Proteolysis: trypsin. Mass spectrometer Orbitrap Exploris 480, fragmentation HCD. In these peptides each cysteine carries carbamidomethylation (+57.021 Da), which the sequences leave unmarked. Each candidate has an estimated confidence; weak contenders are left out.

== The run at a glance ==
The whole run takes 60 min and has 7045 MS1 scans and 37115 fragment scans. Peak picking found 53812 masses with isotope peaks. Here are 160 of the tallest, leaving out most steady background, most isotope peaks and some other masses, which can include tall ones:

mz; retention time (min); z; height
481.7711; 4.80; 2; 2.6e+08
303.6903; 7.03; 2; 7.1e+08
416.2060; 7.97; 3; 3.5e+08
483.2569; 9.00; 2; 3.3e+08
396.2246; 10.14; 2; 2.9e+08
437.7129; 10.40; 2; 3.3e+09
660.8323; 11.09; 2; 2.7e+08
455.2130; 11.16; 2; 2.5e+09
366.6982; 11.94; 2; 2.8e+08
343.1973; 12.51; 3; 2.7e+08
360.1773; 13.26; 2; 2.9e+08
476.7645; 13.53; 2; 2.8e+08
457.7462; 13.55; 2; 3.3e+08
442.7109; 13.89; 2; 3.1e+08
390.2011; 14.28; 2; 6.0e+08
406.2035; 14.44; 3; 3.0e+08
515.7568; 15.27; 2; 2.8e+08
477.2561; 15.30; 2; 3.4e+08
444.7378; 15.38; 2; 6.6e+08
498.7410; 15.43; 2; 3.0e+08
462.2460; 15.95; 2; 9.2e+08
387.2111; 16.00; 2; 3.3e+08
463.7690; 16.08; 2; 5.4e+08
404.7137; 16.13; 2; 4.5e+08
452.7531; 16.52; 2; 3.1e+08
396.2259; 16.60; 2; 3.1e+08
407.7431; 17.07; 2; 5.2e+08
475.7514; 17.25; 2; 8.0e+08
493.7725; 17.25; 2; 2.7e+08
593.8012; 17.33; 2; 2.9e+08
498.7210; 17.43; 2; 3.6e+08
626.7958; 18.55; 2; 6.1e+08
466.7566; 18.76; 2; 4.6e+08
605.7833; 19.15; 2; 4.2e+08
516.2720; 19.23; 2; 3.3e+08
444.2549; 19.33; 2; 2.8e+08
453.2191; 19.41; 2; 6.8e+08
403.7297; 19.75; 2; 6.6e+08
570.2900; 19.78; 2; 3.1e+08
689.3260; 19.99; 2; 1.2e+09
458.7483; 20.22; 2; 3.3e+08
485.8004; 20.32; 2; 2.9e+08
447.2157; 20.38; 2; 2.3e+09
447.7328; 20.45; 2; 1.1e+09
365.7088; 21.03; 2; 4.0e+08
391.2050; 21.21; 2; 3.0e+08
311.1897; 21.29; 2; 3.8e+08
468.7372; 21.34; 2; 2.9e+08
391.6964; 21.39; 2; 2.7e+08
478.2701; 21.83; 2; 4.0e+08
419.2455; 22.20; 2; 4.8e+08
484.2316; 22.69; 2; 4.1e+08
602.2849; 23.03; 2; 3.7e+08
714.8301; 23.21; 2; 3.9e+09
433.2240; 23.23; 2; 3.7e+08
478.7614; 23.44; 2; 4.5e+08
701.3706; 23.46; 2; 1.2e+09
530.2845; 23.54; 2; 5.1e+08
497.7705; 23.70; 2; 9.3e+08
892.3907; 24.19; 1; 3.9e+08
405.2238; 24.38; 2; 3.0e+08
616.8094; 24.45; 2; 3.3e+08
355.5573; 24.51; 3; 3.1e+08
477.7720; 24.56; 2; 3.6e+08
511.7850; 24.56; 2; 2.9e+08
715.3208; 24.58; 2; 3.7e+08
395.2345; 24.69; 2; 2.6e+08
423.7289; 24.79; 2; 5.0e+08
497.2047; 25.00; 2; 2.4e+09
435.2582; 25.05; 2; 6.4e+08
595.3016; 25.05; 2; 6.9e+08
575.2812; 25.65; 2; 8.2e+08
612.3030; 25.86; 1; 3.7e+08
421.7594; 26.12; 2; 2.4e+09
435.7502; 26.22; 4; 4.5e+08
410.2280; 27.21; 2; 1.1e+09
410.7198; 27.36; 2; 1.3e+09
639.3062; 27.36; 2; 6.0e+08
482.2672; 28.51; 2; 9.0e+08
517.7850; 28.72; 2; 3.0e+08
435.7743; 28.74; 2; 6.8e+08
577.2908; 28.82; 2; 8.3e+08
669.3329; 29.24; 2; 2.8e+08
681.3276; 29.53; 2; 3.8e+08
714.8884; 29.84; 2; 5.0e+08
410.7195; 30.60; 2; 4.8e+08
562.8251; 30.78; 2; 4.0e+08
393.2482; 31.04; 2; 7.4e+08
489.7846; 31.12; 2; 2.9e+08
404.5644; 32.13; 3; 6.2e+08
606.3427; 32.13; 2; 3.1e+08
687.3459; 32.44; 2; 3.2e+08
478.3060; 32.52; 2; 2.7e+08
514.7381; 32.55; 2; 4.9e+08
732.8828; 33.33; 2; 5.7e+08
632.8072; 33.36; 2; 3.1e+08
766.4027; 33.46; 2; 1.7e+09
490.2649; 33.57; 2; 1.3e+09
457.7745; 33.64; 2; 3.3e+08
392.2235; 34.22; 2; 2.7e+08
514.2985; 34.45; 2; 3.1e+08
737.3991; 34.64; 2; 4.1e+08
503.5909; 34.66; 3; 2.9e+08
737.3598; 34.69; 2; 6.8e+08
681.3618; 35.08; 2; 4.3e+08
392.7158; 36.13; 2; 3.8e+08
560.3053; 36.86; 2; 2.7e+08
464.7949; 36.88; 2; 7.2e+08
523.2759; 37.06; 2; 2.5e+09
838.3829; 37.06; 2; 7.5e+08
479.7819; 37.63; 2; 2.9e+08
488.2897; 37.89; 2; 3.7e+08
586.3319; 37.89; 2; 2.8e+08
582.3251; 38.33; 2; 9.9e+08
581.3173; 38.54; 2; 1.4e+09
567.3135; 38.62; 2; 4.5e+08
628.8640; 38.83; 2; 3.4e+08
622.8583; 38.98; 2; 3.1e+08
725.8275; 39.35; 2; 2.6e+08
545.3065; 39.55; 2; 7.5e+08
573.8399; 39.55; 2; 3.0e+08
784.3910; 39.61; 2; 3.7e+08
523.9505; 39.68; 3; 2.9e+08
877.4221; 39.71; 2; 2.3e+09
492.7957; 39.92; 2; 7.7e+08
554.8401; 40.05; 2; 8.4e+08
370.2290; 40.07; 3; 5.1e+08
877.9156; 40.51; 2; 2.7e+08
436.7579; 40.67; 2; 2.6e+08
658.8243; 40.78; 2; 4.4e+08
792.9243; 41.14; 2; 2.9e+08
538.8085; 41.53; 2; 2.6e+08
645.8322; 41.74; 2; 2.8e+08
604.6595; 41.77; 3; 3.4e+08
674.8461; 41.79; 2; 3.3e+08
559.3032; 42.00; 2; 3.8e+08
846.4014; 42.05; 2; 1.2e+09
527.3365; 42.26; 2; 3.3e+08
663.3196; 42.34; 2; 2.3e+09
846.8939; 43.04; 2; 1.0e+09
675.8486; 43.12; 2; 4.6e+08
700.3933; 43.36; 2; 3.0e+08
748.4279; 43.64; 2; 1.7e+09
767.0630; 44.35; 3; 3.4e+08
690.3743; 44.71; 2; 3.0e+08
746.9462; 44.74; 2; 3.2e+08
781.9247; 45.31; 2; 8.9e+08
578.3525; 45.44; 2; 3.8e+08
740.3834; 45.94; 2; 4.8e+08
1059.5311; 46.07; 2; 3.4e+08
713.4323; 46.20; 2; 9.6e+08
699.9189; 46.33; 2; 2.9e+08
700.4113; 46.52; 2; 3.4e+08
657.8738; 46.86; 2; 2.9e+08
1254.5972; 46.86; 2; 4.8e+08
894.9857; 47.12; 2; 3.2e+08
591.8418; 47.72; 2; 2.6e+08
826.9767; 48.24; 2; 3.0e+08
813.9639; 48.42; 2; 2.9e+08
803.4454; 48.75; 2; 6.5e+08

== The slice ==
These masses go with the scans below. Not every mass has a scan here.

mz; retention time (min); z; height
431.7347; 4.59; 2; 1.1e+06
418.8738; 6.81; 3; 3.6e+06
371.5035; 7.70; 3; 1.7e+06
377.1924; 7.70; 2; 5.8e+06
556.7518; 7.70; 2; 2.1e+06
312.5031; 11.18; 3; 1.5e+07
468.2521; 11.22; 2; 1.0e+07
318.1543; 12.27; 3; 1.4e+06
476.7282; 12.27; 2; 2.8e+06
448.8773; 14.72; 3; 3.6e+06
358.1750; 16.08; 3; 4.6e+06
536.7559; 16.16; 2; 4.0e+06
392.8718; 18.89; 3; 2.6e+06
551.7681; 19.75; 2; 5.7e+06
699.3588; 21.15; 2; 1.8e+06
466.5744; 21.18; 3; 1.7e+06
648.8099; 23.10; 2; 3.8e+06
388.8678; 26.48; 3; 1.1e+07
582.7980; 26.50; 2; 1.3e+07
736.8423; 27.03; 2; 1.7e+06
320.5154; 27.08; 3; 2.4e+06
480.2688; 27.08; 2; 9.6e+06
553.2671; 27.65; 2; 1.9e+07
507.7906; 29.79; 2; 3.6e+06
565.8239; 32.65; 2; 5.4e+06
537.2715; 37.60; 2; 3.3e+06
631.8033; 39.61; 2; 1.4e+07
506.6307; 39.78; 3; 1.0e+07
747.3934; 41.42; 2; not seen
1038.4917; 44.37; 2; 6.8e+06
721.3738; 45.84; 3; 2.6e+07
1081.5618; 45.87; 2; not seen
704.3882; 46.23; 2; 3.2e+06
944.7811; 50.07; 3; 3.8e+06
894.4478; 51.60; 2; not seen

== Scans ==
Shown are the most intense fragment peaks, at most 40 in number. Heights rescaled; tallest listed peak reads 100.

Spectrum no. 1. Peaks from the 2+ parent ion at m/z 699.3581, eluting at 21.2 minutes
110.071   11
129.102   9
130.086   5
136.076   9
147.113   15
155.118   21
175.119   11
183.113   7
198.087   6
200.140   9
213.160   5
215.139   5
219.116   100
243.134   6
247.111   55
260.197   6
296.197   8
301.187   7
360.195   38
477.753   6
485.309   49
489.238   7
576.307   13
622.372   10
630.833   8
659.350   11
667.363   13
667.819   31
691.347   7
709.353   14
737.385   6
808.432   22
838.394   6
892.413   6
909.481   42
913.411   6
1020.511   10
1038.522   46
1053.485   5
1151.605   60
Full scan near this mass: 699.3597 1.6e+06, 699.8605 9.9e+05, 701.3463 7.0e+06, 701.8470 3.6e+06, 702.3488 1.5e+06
Proposed sequence: M[+15.9949]VLETGEHPGALK 0.99
Assigned peaks:
m/z 219.116: a2
m/z 1151.605: y11
m/z 247.111: b2
m/z 485.309: y5
m/z 1038.522: y10
m/z 909.481: y9
m/z 360.195: b3
m/z 808.432: y8
m/z 147.113: y1
m/z 576.307: y11++
m/z 667.363: precursor-CH4SO++
m/z 110.071: immonium H
m/z 1020.511: y10-H2O
m/z 622.372: y6
m/z 129.102: y1-H2O
m/z 296.197: b3-CH4SO
m/z 183.113: b2-CH4SO
m/z 489.238: b4
m/z 913.411: b8
m/z 260.197: y2
m/z 243.134: int(LE)
m/z 130.086: y1-NH3
m/z 213.160: int(VL)
m/z 215.139: int(LE-CO)

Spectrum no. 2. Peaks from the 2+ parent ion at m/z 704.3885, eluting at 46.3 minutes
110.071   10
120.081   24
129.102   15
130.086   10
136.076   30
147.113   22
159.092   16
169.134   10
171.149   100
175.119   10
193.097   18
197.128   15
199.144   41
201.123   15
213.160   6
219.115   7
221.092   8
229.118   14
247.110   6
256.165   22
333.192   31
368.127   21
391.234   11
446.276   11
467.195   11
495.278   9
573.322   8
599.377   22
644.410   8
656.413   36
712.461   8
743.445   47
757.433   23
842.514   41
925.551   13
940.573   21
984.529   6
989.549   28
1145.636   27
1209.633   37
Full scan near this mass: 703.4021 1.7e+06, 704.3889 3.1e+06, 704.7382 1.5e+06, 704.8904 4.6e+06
Proposed sequence: VVGYM[+15.9949]VSPLLWK 0.99
Assigned peaks:
m/z 171.149: a2
m/z 743.445: y6
m/z 842.514: y7
m/z 199.144: b2
m/z 1209.633: y10
m/z 656.413: y5
m/z 333.192: y2
m/z 136.076: immonium Y
m/z 989.549: y8
m/z 1145.636: y10-CH4SO
m/z 256.165: b3
m/z 147.113: y1
m/z 368.127: int(GYM[+15.9949])
m/z 193.097: int(GY-CO)
m/z 159.092: immonium W
m/z 129.102: y1-H2O
m/z 925.551: y8-CH4SO
m/z 446.276: y3
m/z 467.195: int(VGYM[+15.9949])
m/z 130.086: y1-NH3
m/z 495.278: y8++
m/z 221.092: int(GY)
m/z 219.115: int(M[+15.9949]V-CO)
m/z 247.110: int(M[+15.9949]V)

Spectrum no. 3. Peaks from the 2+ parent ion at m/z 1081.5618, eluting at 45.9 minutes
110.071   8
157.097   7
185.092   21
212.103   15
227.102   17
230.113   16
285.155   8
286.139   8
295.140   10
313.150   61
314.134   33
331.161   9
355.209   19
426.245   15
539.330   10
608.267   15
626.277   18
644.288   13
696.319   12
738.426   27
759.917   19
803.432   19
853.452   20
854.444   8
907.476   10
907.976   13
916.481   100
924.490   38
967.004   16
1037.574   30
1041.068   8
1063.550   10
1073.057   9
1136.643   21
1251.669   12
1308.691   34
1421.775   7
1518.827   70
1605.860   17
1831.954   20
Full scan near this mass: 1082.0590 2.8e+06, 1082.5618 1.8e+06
Proposed sequence: GATTPESPLGDVIADAQLAHAK 0.99
Assigned peaks:
m/z 916.481: y18++
m/z 1518.827: y15
m/z 313.150: b4-H2O
m/z 924.490: y9
m/z 1308.691: y13
m/z 314.134: int(PES)
m/z 1037.574: y10
m/z 738.426: y7
m/z 185.092: int(SP)
m/z 1136.643: y11
m/z 1831.954: y18
m/z 853.452: y8
m/z 355.209: y3
m/z 759.917: y15++
m/z 803.432: y16++
m/z 626.277: b7-H2O
m/z 1605.860: y16
m/z 227.102: int(PE)
m/z 230.113: b3
m/z 967.004: y19++
m/z 212.103: b3-H2O
m/z 426.245: y4
m/z 907.976: y18-NH3++
m/z 644.288: b7
m/z 1251.669: y12
m/z 539.330: y5
m/z 331.161: b4
m/z 286.139: int(LGD)
m/z 110.071: immonium H
m/z 1421.775: y14
m/z 157.097: int(SP-CO)

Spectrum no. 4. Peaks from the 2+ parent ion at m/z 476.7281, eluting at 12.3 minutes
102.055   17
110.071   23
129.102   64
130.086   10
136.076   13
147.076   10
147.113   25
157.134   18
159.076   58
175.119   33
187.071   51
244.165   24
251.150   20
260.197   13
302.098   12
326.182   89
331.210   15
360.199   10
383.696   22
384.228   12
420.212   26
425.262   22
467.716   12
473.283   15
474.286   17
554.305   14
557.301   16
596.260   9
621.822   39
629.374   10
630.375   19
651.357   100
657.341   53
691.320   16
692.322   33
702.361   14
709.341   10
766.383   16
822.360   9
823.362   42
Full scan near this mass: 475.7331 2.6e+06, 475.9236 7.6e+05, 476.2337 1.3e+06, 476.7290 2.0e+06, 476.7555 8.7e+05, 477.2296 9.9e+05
Proposed sequence: DADPEHLR 0.98
Assigned peaks:
m/z 651.357: y5
m/z 326.182: y5++
m/z 159.076: a2
m/z 187.071: b2
m/z 175.119: y1
m/z 110.071: immonium H
m/z 425.262: y3
m/z 383.696: y6++
m/z 251.150: int(HL)
m/z 102.055: immonium E
m/z 766.383: y6
m/z 554.305: y4
m/z 302.098: b3

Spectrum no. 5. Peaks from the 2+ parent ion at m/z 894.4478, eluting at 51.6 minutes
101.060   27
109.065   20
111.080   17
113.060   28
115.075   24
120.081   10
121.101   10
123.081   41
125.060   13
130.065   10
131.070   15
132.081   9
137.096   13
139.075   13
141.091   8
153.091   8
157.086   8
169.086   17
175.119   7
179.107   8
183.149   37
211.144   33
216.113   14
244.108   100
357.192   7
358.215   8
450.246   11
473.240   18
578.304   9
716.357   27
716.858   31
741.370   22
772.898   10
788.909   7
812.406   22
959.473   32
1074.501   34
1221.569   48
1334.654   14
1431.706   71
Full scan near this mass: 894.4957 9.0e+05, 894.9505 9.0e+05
Proposed sequence: GWLPLFDFAYQGFAR 0.99
Assigned peaks:
m/z 244.108: b2
m/z 1431.706: y12
m/z 1221.569: y10
m/z 183.149: int(LP-CO)
m/z 1074.501: y9
m/z 211.144: int(LP)
m/z 959.473: y8
m/z 716.858: y12++ isotope
m/z 716.357: y12++
m/z 812.406: y7
m/z 741.370: y6
m/z 473.240: int(PLFD)
m/z 216.113: a2
m/z 1334.654: y11
m/z 450.246: y4
m/z 120.081: immonium F
m/z 772.898: y13++
m/z 578.304: y5
m/z 358.215: int(PLF)
m/z 357.192: b3
m/z 175.119: y1

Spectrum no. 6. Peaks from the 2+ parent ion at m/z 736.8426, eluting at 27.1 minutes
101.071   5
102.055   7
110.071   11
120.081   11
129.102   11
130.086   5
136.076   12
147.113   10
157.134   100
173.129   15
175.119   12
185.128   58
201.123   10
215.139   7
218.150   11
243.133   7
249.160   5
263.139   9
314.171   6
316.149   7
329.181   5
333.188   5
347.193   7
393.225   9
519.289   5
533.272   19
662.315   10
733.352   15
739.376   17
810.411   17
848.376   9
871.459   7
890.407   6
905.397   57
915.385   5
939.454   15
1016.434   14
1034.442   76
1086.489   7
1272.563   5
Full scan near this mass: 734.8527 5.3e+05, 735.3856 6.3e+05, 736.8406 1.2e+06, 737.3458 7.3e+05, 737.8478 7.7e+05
Proposed sequence: SLDAM[+15.9949]EAGYSVGTR 0.90
Assigned peaks:
m/z 810.411: y8
m/z 739.376: y7
m/z 939.454: y9
m/z 173.129: a2
m/z 175.119: y1
m/z 136.076: immonium Y
m/z 201.123: b2
m/z 1086.489: y10
m/z 316.149: b3
m/z 102.055: immonium E
m/z 1272.563: y12
m/z 333.188: y3
m/z 519.289: y5

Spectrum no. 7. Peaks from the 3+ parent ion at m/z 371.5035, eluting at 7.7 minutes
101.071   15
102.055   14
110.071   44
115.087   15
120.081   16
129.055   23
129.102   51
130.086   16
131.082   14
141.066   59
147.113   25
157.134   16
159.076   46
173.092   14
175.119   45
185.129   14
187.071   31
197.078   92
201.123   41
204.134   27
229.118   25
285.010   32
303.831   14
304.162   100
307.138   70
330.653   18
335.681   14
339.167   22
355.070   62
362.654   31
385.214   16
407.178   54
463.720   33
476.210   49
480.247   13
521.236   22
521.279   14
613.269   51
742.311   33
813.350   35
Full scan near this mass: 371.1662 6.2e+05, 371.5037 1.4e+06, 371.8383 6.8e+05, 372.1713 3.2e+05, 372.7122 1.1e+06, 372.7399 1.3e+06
Proposed sequence: ADLAEHGDER 0.99
Assigned peaks:
m/z 304.162: y2
m/z 307.138: y5++
m/z 407.178: y7++
m/z 613.269: y5
m/z 476.210: y4
m/z 159.076: a2
m/z 175.119: y1
m/z 110.071: immonium H
m/z 201.123: int(DL-CO)
m/z 813.350: y7
m/z 742.311: y6
m/z 463.720: y8++
m/z 187.071: b2
m/z 362.654: y6-H2O++
m/z 229.118: int(DL)
m/z 521.236: y9++
m/z 157.134: int(LA-CO)
m/z 185.129: int(LA)
m/z 102.055: immonium E

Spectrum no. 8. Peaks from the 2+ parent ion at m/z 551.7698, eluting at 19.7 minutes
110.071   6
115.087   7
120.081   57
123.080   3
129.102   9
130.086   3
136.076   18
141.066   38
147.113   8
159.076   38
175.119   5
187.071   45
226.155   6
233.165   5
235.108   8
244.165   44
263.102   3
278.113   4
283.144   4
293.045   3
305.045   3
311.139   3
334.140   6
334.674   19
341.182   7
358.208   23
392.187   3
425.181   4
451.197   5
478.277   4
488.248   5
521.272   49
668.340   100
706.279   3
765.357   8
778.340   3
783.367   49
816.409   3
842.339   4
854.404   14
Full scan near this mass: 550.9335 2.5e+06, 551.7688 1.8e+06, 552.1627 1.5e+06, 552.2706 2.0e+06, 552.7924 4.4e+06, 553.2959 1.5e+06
Proposed sequence: no reliable match

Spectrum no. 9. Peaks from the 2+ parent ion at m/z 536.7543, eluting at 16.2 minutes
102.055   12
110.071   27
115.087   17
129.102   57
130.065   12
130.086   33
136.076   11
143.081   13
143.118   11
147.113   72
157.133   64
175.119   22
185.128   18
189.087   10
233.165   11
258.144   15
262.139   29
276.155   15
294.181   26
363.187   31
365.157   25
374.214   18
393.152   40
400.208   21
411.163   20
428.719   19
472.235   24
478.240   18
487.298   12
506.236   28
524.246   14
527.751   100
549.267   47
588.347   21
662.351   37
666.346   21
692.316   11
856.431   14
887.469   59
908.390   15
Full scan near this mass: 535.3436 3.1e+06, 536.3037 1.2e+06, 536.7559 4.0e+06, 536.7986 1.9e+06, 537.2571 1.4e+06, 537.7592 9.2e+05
Proposed sequence: ESGHIWTDK 0.99
Assigned peaks:
m/z 527.751: precursor-H2O++
m/z 147.113: y1
m/z 129.102: y1-H2O
m/z 549.267: y4
m/z 393.152: b4-H2O
m/z 662.351: y5
m/z 130.086: y1-NH3
m/z 363.187: y3
m/z 262.139: y2
m/z 506.236: b5-H2O
m/z 110.071: immonium H
m/z 472.235: y8++
m/z 400.208: y6++
m/z 411.163: b4
m/z 428.719: y7++
m/z 908.390: b8-H2O
m/z 524.246: b5
m/z 856.431: y7
m/z 102.055: a1
m/z 692.316: b6-H2O
m/z 189.087: a2

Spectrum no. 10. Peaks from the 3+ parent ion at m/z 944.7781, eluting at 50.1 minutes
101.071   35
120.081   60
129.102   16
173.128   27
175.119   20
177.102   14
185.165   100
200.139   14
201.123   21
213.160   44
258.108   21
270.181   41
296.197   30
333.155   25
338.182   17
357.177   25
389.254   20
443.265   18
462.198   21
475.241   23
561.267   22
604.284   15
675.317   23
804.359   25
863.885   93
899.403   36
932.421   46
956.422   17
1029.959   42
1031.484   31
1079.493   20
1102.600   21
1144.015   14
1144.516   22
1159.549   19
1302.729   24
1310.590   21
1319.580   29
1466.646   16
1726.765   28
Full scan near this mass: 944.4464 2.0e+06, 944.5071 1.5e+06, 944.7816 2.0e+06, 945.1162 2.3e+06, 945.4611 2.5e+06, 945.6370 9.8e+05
Proposed sequence: VIGFQEVFNAPYFCQVQEAEHYR selected as M+1 0.90; VIGFQ[+0.9840]EVFNAPYFCQVQEAEHYR 0.10
The extra dalton could be deamidation or an isotope peak.
Assigned peaks, assuming the first:
m/z 185.165: a2
m/z 863.885: y13++
m/z 120.081: immonium F
m/z 932.421: y7
m/z 213.160: b2
m/z 1029.959: y16++
m/z 270.181: b3
m/z 899.403: y14++
m/z 101.071: immonium Q
m/z 1031.484: y8
m/z 1319.580: y10
m/z 1726.765: y13
m/z 333.155: int(GFQ)
m/z 804.359: y6
m/z 357.177: int(QEV)
m/z 675.317: y5
m/z 475.241: y3
m/z 1144.516: y18++ isotope
m/z 462.198: int(GFQE)
m/z 258.108: int(QE)
m/z 1079.493: y17++
m/z 175.119: y1
m/z 1159.549: y9
m/z 338.182: y2
m/z 956.422: y15++
m/z 1466.646: y11
m/z 604.284: y4
m/z 1144.015: y18++

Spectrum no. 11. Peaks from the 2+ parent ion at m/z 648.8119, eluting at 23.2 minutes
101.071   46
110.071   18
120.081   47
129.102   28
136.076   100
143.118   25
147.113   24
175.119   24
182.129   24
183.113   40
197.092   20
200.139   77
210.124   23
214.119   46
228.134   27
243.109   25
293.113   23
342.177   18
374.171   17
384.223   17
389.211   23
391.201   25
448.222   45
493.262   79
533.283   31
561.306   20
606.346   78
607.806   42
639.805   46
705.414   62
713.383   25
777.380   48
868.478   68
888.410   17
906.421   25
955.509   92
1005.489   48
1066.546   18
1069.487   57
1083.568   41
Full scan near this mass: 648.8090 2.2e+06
Proposed sequence: QVYESELGPM[+15.9949]K 0.99
Assigned peaks:
m/z 136.076: immonium Y
m/z 200.139: a2
m/z 1069.487: y9
m/z 1005.489: y9-CH4SO
m/z 777.380: y7
m/z 101.071: a1
m/z 639.805: precursor-H2O++
m/z 448.222: y4
m/z 129.102: y1-H2O
m/z 228.134: b2
m/z 391.201: b3
m/z 713.383: y7-CH4SO
m/z 906.421: b8
m/z 147.113: y1
m/z 210.124: b2-H2O
m/z 561.306: y5
m/z 384.223: y4-CH4SO
m/z 888.410: b8-H2O
m/z 374.171: b3-NH3

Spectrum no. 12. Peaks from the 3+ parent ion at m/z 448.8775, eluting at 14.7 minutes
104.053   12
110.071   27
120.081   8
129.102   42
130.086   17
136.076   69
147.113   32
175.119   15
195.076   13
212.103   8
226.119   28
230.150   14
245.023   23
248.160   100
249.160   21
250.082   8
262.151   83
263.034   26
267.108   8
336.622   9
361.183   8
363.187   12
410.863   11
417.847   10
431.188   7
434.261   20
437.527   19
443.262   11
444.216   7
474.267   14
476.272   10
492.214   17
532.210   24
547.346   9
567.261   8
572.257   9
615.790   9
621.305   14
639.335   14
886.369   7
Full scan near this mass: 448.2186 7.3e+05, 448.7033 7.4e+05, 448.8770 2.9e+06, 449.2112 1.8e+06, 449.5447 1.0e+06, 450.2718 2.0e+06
Proposed sequence: NPNNEHYLDTK 0.99
Assigned peaks:
m/z 248.160: y2
m/z 136.076: immonium Y
m/z 129.102: y1-H2O
m/z 147.113: y1
m/z 110.071: immonium H
m/z 130.086: y1-NH3
m/z 230.150: y2-H2O
m/z 639.335: y5
m/z 195.076: b2-NH3
m/z 363.187: y3
m/z 410.863: y10+++
m/z 476.272: y4
m/z 615.790: y10++
m/z 567.261: y9++
m/z 212.103: b2
m/z 267.108: int(EH)
m/z 444.216: y7-H2O++

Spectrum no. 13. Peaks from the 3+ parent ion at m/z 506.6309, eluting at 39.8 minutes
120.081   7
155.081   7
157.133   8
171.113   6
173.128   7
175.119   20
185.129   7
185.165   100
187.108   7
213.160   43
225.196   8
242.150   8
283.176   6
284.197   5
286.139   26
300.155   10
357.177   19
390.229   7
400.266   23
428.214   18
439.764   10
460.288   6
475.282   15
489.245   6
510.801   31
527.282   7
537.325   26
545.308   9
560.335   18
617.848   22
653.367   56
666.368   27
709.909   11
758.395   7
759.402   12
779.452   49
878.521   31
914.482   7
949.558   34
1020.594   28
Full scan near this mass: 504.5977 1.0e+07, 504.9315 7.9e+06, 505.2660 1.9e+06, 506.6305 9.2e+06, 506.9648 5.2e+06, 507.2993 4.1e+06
Proposed sequence: VLADVAAVLEHPKR 0.99
Assigned peaks:
m/z 185.165: a2
m/z 653.367: y12++
m/z 779.452: y6
m/z 213.160: b2
m/z 949.558: y8
m/z 878.521: y7
m/z 510.801: y9++
m/z 1020.594: y9
m/z 666.368: y5
m/z 537.325: y4
m/z 286.139: int(ADV)
m/z 400.266: y3
m/z 617.848: y11++
m/z 175.119: y1
m/z 357.177: int(ADVA)
m/z 560.335: y10++
m/z 475.282: y8++
m/z 709.909: y13++
m/z 300.155: int(LAD)
m/z 439.764: y7++
m/z 242.150: int(VAA)
m/z 157.133: int(LA-CO)
m/z 185.129: int(LA)
m/z 390.229: y6++
m/z 171.113: int(VA)
m/z 284.197: b3

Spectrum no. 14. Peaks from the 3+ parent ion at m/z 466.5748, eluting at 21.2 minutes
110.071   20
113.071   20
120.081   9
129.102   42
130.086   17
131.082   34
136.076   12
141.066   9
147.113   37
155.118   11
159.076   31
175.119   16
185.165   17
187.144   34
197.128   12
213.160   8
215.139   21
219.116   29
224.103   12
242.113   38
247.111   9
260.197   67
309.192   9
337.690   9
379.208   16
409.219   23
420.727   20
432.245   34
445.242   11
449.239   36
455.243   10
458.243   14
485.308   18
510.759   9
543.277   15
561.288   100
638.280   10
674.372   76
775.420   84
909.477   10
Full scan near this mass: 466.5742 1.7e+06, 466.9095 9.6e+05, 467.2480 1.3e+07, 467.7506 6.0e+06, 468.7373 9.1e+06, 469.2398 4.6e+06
The same neutral mass as scan 1, at another charge and at about the same time. The peaks in common include scan 1's b2, y1, y2, y5 and y9.
Proposed sequence: M[+15.9949]VLETGEHPGALK 0.90
Assigned peaks:
m/z 260.197: y2
m/z 129.102: y1-H2O
m/z 147.113: y1
m/z 219.116: a2
m/z 110.071: immonium H
m/z 485.308: y5
m/z 130.086: y1-NH3
m/z 445.242: precursor-CH4SO+++
m/z 455.243: y9++
m/z 909.477: y9
m/z 510.759: y10-H2O++
m/z 247.111: b2

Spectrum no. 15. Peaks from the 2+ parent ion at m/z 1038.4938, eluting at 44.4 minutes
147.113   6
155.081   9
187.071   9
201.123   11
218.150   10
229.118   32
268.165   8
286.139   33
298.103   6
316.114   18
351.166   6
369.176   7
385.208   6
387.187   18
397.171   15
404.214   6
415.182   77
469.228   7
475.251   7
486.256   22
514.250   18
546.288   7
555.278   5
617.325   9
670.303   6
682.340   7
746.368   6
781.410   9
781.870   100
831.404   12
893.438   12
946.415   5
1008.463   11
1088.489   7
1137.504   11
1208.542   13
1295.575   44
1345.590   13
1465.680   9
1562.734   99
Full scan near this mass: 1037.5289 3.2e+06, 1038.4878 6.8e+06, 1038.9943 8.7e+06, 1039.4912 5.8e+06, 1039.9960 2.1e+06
Proposed sequence: VEGEVPGISAEDFEAAAADAK 0.99
Assigned peaks:
m/z 781.870: y16++
m/z 1562.734: y16
m/z 415.182: b4
m/z 1295.575: y13
m/z 286.139: b3
m/z 229.118: b2
m/z 486.256: a5
m/z 514.250: b5
m/z 316.114: int(EGE)
m/z 387.187: y4-NH3
m/z 397.171: b4-H2O
m/z 1208.542: y12
m/z 831.404: y17++
m/z 893.438: y9
m/z 1137.504: y11
m/z 201.123: a2
m/z 1008.463: y10
m/z 218.150: y2
m/z 155.081: int(PG)
m/z 781.410: b8
m/z 1465.680: y15
m/z 617.325: y7
m/z 187.071: int(EG)
m/z 268.165: int(PGI)
m/z 475.251: y5
m/z 546.288: y6
m/z 147.113: y1
m/z 298.103: int(EGE-H2O)
m/z 746.368: y8
m/z 404.214: y4
m/z 555.278: int(PGISAE)

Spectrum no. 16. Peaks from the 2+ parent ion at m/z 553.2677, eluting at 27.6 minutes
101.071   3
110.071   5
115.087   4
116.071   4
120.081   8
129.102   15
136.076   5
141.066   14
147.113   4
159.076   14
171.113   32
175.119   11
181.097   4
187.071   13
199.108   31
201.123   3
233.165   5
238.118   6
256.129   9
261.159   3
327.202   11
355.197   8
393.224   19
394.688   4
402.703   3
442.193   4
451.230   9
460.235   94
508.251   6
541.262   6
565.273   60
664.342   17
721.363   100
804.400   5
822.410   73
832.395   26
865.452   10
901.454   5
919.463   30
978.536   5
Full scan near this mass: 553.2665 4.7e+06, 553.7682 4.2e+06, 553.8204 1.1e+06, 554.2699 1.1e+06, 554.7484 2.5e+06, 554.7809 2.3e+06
Proposed sequence: ADPTGVGDAFR 0.99
Assigned peaks:
m/z 721.363: y7
m/z 460.235: y9++
m/z 822.410: y8
m/z 565.273: y5
m/z 171.113: int(PT-CO)
m/z 199.108: int(PT)
m/z 919.463: y9
m/z 393.224: y3
m/z 664.342: y6
m/z 159.076: a2
m/z 187.071: b2
m/z 175.119: y1
m/z 256.129: a3
m/z 451.230: y9-H2O++
m/z 355.197: int(PTGV)
m/z 120.081: immonium F
m/z 541.262: b6
m/z 508.251: y4
m/z 804.400: y8-H2O
m/z 901.454: y9-H2O
m/z 181.097: int(PT-H2O)
m/z 442.193: b5
m/z 402.703: y8-H2O++

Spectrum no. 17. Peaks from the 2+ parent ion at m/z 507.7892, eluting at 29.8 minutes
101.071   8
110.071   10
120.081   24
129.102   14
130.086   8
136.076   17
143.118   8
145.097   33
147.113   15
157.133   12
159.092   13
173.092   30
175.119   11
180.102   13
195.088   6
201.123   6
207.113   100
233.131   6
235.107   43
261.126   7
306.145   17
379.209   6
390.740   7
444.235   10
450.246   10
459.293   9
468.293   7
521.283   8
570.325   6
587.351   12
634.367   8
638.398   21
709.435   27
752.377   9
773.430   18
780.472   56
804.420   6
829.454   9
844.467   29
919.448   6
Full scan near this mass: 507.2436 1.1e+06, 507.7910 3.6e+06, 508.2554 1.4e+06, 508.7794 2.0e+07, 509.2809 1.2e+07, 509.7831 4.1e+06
Proposed sequence: SFAAGLHALK 0.99
Assigned peaks:
m/z 207.113: a2
m/z 780.472: y8
m/z 235.107: b2
m/z 709.435: y7
m/z 120.081: immonium F
m/z 638.398: y6
m/z 306.145: b3
m/z 147.113: y1
m/z 129.102: y1-H2O
m/z 110.071: immonium H
m/z 130.086: y1-NH3
m/z 468.293: y4
m/z 390.740: y8++
m/z 379.209: int(AGLH)

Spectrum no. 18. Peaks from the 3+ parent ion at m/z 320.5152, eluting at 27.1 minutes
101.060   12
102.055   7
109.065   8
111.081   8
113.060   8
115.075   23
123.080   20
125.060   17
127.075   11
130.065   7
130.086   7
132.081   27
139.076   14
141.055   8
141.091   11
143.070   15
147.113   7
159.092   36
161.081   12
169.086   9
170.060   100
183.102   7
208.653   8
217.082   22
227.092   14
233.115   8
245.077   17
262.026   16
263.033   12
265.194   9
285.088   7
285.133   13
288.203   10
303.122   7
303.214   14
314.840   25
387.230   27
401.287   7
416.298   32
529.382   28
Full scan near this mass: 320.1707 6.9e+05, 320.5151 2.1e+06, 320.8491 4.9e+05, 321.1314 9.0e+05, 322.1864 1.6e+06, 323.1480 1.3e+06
Proposed sequence: WDELLRK 0.99
Assigned peaks:
m/z 159.092: immonium W
m/z 416.298: y3
m/z 529.382: y4
m/z 387.230: y6++
m/z 314.840: precursor-NH3+++
m/z 303.214: y2
m/z 265.194: y4++
m/z 208.653: y3++
m/z 147.113: y1
m/z 130.086: y1-NH3
m/z 102.055: immonium E

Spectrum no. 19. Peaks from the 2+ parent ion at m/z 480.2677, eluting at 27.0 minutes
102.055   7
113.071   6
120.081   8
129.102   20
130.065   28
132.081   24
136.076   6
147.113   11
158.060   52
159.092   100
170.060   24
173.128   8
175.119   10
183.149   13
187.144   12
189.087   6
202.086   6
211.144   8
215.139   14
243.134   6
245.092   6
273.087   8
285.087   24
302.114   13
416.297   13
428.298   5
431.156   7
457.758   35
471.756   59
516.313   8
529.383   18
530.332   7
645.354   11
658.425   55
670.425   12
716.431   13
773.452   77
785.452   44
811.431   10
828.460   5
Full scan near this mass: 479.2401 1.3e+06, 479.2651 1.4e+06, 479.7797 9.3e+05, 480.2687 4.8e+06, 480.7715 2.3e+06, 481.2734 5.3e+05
The same neutral mass as scan 18, at another charge and at about the same time. Shared peaks include that scan's y1, y3 and y4.
Proposed sequence: WDELLRK 0.99
Assigned peaks:
m/z 159.092: immonium W
m/z 773.452: y6
m/z 471.756: precursor-NH3++
m/z 658.425: y5
m/z 129.102: y1-H2O
m/z 529.383: y4
m/z 215.139: int(EL-CO)
m/z 302.114: b2
m/z 416.297: y3
m/z 147.113: y1
m/z 102.055: immonium E
m/z 431.156: b3
m/z 243.134: int(EL)

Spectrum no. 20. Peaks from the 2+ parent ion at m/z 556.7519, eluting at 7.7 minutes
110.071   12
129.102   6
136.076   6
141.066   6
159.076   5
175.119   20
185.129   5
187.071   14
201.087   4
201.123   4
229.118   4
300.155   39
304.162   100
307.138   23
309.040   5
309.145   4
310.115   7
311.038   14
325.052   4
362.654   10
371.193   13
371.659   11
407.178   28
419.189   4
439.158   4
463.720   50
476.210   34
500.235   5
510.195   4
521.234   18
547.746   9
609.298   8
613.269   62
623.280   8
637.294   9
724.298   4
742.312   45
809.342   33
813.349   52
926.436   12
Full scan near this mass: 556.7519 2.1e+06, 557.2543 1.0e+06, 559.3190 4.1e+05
The same neutral mass as scan 7, in a different charge state and at about the same time. The peaks in common include that scan's y4, y5, y5++, y6, y7, y7++, y8++ and y9++.
Proposed sequence: ADLAEHGDER 0.99
Assigned peaks:
m/z 304.162: y2
m/z 613.269: y5
m/z 813.349: y7
m/z 463.720: y8++
m/z 742.312: y6
m/z 300.155: b3
m/z 476.210: y4
m/z 809.342: b8
m/z 407.178: y7++
m/z 307.138: y5++
m/z 175.119: y1
m/z 521.234: y9++
m/z 187.071: b2
m/z 371.193: b4
m/z 110.071: immonium H
m/z 926.436: y8
m/z 371.659: y6++
m/z 362.654: y6-H2O++
m/z 547.746: precursor-H2O++
m/z 637.294: b6
m/z 609.298: a6
m/z 310.115: int(HGD)
m/z 500.235: b5
m/z 185.129: int(LA)
m/z 159.076: a2
m/z 724.298: y6-H2O
m/z 439.158: int(EHGD)
m/z 201.087: int(AE)
m/z 229.118: int(DL)
m/z 201.123: int(DL-CO)
m/z 419.189: y3

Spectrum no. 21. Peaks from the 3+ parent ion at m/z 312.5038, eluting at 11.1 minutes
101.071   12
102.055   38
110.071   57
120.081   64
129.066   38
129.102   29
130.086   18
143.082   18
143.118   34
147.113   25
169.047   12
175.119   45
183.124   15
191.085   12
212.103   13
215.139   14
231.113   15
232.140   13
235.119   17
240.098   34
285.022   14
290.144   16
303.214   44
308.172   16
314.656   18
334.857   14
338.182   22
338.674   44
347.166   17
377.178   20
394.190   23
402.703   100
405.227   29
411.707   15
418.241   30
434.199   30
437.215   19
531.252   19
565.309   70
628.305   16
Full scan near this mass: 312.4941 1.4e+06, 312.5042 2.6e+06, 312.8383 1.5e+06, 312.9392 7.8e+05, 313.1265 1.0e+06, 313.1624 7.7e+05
Proposed sequence: IEQFDRK 0.99
Assigned peaks:
m/z 402.703: y6-H2O++
m/z 565.309: y4
m/z 120.081: immonium F
m/z 338.674: y5-NH3++
m/z 303.214: y2
m/z 102.055: immonium E
m/z 418.241: y3
m/z 129.102: y1-H2O
m/z 147.113: y1
m/z 338.182: y5-H2O++
m/z 130.086: y1-NH3
m/z 411.707: y6++
m/z 215.139: a2
m/z 101.071: immonium Q

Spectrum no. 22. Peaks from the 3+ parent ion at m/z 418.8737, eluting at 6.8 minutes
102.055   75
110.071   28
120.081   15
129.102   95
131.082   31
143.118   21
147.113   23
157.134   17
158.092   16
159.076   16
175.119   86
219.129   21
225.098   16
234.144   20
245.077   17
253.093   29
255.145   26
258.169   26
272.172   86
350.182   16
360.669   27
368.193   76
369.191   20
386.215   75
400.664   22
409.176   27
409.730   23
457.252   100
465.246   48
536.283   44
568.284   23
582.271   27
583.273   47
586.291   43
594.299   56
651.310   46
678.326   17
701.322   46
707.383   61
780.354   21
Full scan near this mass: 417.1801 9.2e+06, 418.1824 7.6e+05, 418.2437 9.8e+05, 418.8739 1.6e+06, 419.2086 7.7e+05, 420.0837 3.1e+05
Proposed sequence: EGKAPADEANPR 0.99
Assigned peaks:
m/z 457.252: y4
m/z 175.119: y1
m/z 272.172: y2
m/z 368.193: b4-H2O
m/z 386.215: y3
m/z 102.055: a1
m/z 465.246: b5-H2O
m/z 651.310: b7-H2O
m/z 701.322: y6
m/z 536.283: b6-H2O
m/z 586.291: y5
m/z 255.145: y2-NH3
m/z 568.284: y5-H2O
m/z 780.354: b8-H2O
m/z 369.191: y3-NH3
m/z 245.077: int(DE)
m/z 158.092: y1-NH3
m/z 159.076: a2

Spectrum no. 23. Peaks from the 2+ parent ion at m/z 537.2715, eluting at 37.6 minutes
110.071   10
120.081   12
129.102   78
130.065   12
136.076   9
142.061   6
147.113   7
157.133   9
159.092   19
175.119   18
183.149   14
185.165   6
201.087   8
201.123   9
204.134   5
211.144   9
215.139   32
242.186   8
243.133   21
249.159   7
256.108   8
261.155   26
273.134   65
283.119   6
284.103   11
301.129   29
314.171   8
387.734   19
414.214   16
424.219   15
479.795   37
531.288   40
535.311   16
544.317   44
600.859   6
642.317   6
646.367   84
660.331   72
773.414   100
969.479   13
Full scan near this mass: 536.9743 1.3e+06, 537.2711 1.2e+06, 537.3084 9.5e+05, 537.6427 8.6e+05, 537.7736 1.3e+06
Proposed sequence: NWLEGAVER 0.99
Assigned peaks:
m/z 773.414: y7
m/z 660.331: y6
m/z 273.134: a2
m/z 531.288: y5
m/z 215.139: int(LE-CO)
m/z 301.129: b2
m/z 243.133: int(LE)
m/z 159.092: immonium W
m/z 175.119: y1
m/z 414.214: b3
m/z 284.103: b2-NH3
m/z 642.317: y6-H2O
m/z 283.119: b2-H2O

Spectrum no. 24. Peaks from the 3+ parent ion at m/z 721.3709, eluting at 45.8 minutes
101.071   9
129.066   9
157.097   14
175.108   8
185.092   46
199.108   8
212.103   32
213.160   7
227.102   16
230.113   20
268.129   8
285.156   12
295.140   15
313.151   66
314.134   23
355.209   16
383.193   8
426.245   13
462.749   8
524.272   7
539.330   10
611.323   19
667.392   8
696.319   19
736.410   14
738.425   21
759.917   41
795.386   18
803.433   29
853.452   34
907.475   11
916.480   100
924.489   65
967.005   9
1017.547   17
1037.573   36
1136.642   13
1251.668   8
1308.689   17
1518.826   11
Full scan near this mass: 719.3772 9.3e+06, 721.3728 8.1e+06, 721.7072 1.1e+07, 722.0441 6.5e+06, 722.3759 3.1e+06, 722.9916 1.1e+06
The same neutral mass as scan 3, in a different charge state and at about the same time. The peaks in common include that scan's y11, y12, y13, y15, y15++, y16++, y18++ and y19++.
Proposed sequence: GATTPESPLGDVIADAQLAHAK 0.99
Assigned peaks:
m/z 916.480: y18++
m/z 313.151: b4-H2O
m/z 924.489: y9
m/z 185.092: int(SP)
m/z 759.917: y15++
m/z 1037.573: y10
m/z 853.452: y8
m/z 212.103: b3-H2O
m/z 803.433: y16++
m/z 314.134: int(PES)
m/z 738.425: y7
m/z 230.113: b3
m/z 1308.689: y13
m/z 227.102: int(PE)
m/z 355.209: y3
m/z 157.097: int(SP-CO)
m/z 1136.642: y11
m/z 426.245: y4
m/z 1518.826: y15
m/z 539.330: y5
m/z 101.071: a2
m/z 129.066: b2
m/z 967.005: y19++
m/z 667.392: y6
m/z 199.108: int(TP)
m/z 1251.668: y12
m/z 383.193: int(PLGD)
m/z 462.749: y9++
m/z 213.160: int(VI)
m/z 524.272: int(PESPL)

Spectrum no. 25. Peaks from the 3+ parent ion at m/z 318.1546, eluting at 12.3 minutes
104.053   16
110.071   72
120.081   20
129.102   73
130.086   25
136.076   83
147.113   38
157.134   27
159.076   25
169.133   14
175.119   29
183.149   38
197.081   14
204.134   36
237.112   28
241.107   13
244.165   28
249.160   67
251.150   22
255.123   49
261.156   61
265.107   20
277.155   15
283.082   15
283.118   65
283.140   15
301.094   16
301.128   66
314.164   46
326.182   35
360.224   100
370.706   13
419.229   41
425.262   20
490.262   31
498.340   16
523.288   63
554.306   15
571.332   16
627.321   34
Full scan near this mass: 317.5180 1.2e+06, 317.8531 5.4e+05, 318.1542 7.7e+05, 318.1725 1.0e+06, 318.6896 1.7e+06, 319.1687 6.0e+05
Same neutral mass as scan 4, at another charge and at about the same time. The peaks in common include that scan's y1, y3, y4 and y5++.
Proposed sequence: DADPEHLR 0.90
Assigned peaks:
m/z 110.071: immonium H
m/z 326.182: y5++
m/z 175.119: y1
m/z 159.076: a2
m/z 425.262: y3
m/z 554.306: y4

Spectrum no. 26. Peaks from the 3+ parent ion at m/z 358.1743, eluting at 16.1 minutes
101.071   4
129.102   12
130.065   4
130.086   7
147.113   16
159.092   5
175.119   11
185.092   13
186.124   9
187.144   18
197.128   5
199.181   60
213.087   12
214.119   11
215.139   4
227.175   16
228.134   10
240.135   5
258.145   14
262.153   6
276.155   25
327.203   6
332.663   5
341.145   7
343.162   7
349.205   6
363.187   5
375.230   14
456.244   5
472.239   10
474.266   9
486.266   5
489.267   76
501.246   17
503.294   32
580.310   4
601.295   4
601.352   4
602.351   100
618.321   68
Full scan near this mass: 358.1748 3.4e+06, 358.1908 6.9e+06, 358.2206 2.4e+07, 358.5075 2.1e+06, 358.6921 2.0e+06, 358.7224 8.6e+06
Same neutral mass as scan 9, in a different charge state and at about the same time. The peaks in common include scan 9's y1, y3 and y8++.
Proposed sequence: ESGHIWTDK 0.90
Assigned peaks:
m/z 147.113: y1
m/z 129.102: y1-H2O
m/z 472.239: y8++
m/z 130.086: y1-NH3
m/z 363.187: y3
m/z 159.092: immonium W

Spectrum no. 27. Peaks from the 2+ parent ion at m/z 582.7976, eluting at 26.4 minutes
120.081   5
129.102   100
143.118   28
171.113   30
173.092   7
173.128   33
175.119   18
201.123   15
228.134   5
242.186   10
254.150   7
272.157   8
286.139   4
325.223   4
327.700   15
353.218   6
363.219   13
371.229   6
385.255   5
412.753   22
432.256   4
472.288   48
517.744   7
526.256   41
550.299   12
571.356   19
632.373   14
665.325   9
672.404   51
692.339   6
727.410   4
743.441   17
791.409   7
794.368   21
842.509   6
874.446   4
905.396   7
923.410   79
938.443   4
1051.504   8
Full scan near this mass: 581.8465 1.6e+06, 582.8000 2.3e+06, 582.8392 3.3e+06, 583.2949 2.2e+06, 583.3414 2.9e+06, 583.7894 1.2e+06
Proposed sequence: IKEEDFIDR 0.99
Assigned peaks:
m/z 923.410: y7
m/z 526.256: y8++
m/z 794.368: y6
m/z 175.119: y1
m/z 550.299: y4
m/z 242.186: b2
m/z 665.325: y5
m/z 1051.504: y8
m/z 517.744: y8-NH3++
m/z 905.396: y7-H2O
m/z 353.218: b3-H2O
m/z 371.229: b3
m/z 120.081: immonium F

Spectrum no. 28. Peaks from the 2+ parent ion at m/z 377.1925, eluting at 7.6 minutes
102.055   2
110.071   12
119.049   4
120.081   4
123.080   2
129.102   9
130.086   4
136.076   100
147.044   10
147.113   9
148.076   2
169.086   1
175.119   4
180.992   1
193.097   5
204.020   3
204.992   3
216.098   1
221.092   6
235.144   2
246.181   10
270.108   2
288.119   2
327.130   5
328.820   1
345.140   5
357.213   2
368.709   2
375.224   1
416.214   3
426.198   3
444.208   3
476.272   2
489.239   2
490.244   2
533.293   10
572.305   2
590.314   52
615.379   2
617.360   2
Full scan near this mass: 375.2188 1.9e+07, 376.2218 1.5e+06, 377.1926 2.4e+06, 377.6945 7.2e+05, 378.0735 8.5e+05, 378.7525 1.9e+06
Proposed sequence: YGGTEVK 0.99
Assigned peaks:
m/z 136.076: immonium Y
m/z 590.314: y6
m/z 533.293: y5
m/z 246.181: y2
m/z 147.113: y1
m/z 129.102: y1-H2O
m/z 221.092: b2
m/z 345.140: int(GGTE)
m/z 193.097: a2
m/z 130.086: y1-NH3
m/z 572.305: y6-H2O
m/z 270.108: int(GTE-H2O)
m/z 357.213: y3-H2O
m/z 288.119: int(GTE)
m/z 476.272: y4
m/z 102.055: immonium E
m/z 216.098: int(GGT)
m/z 375.224: y3

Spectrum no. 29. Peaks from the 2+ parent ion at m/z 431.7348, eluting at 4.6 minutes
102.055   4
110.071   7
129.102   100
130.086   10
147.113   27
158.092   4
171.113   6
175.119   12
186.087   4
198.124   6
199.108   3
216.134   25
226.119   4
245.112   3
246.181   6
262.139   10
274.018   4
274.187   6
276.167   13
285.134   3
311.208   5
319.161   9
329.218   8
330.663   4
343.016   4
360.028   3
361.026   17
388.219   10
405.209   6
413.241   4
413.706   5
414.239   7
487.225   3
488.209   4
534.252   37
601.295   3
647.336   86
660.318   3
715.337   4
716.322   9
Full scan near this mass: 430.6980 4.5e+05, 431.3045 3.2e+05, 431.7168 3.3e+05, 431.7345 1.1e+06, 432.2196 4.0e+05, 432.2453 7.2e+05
Proposed sequence: SKIEETR 0.99
Assigned peaks:
m/z 647.336: y5
m/z 534.252: y4
m/z 216.134: b2
m/z 276.167: y2
m/z 175.119: y1
m/z 388.219: y6++
m/z 329.218: b3
m/z 405.209: y3
m/z 198.124: b2-H2O
m/z 311.208: b3-H2O
m/z 158.092: y1-NH3
m/z 102.055: immonium E
m/z 199.108: b2-NH3

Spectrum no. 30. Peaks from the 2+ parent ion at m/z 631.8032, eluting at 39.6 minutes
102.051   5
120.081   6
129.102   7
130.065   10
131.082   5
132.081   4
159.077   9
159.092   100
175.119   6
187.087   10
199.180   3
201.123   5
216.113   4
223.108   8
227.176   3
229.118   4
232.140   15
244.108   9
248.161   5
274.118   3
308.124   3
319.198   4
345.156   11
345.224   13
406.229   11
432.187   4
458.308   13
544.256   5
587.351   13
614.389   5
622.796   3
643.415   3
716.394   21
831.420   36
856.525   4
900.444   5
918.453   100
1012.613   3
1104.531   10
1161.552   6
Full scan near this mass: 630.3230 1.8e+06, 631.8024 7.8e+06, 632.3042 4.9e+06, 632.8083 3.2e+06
Proposed sequence: TGWSDEEILGR 0.99
Assigned peaks:
m/z 918.453: y8
m/z 159.092: immonium W
m/z 831.420: y7
m/z 716.394: y6
m/z 232.140: y2
m/z 345.224: y3
m/z 587.351: y5
m/z 458.308: y4
m/z 345.156: b3
m/z 1104.531: y9
m/z 159.077: b2
m/z 244.108: int(GW)
m/z 175.119: y1
m/z 1161.552: y10
m/z 131.082: a2
m/z 544.256: y9-NH3++
m/z 900.444: y8-H2O
m/z 432.187: b4
m/z 216.113: int(GW-CO)
m/z 622.796: precursor-H2O++
m/z 227.176: int(IL)
m/z 199.180: int(IL-CO)
m/z 274.118: int(WS)

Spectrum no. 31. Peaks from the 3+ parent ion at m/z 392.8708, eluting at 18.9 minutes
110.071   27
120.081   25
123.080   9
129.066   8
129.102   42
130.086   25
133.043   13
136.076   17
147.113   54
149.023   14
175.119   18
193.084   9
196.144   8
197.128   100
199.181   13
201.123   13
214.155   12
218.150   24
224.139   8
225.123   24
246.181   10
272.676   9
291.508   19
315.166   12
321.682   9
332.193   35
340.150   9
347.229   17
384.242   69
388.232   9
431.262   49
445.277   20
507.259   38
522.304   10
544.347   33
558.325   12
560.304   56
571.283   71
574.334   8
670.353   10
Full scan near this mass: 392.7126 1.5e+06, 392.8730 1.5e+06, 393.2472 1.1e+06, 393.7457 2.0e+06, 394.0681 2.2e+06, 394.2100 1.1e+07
Proposed sequence: no peptide assigned

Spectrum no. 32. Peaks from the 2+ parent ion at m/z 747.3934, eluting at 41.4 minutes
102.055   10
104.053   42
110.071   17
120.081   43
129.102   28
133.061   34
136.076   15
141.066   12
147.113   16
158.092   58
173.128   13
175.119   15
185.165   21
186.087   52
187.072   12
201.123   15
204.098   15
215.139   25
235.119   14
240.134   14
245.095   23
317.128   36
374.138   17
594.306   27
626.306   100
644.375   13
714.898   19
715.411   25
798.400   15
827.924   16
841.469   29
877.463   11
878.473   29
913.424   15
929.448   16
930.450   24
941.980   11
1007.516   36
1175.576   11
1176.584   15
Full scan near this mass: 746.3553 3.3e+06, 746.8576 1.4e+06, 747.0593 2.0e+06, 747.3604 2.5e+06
Proposed sequence: none found

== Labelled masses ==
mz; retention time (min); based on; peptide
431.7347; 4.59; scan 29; SKIEETR
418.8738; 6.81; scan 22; EGKAPADEANPR
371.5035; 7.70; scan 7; ADLAEHGDER
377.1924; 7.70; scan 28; YGGTEVK
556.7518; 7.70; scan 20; ADLAEHGDER
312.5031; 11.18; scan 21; IEQFDRK
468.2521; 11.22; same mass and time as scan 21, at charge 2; IEQFDRK
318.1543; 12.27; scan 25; DADPEHLR
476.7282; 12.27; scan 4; DADPEHLR
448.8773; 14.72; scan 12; NPNNEHYLDTK
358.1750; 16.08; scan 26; ESGHIWTDK
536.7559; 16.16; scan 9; ESGHIWTDK
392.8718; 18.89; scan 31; unlabelled
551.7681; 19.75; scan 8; unlabelled
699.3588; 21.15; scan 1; M[+15.9949]VLETGEHPGALK
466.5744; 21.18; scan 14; M[+15.9949]VLETGEHPGALK
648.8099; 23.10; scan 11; QVYESELGPM[+15.9949]K
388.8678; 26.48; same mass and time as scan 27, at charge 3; IKEEDFIDR
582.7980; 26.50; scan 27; IKEEDFIDR
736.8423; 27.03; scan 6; SLDAM[+15.9949]EAGYSVGTR
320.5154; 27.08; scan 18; WDELLRK
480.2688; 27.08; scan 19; WDELLRK
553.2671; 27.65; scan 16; ADPTGVGDAFR
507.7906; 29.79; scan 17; SFAAGLHALK
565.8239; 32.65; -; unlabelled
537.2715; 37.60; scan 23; NWLEGAVER
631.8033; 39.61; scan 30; TGWSDEEILGR
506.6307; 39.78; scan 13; VLADVAAVLEHPKR
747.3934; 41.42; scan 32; unlabelled
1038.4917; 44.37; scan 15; VEGEVPGISAEDFEAAAADAK
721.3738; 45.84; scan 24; GATTPESPLGDVIADAQLAHAK
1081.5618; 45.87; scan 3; GATTPESPLGDVIADAQLAHAK
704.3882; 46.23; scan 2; VVGYM[+15.9949]VSPLLWK
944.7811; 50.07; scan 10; VIGFQEVFNAPYFCQVQEAEHYR selected as M+1
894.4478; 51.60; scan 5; GWLPLFDFAYQGFAR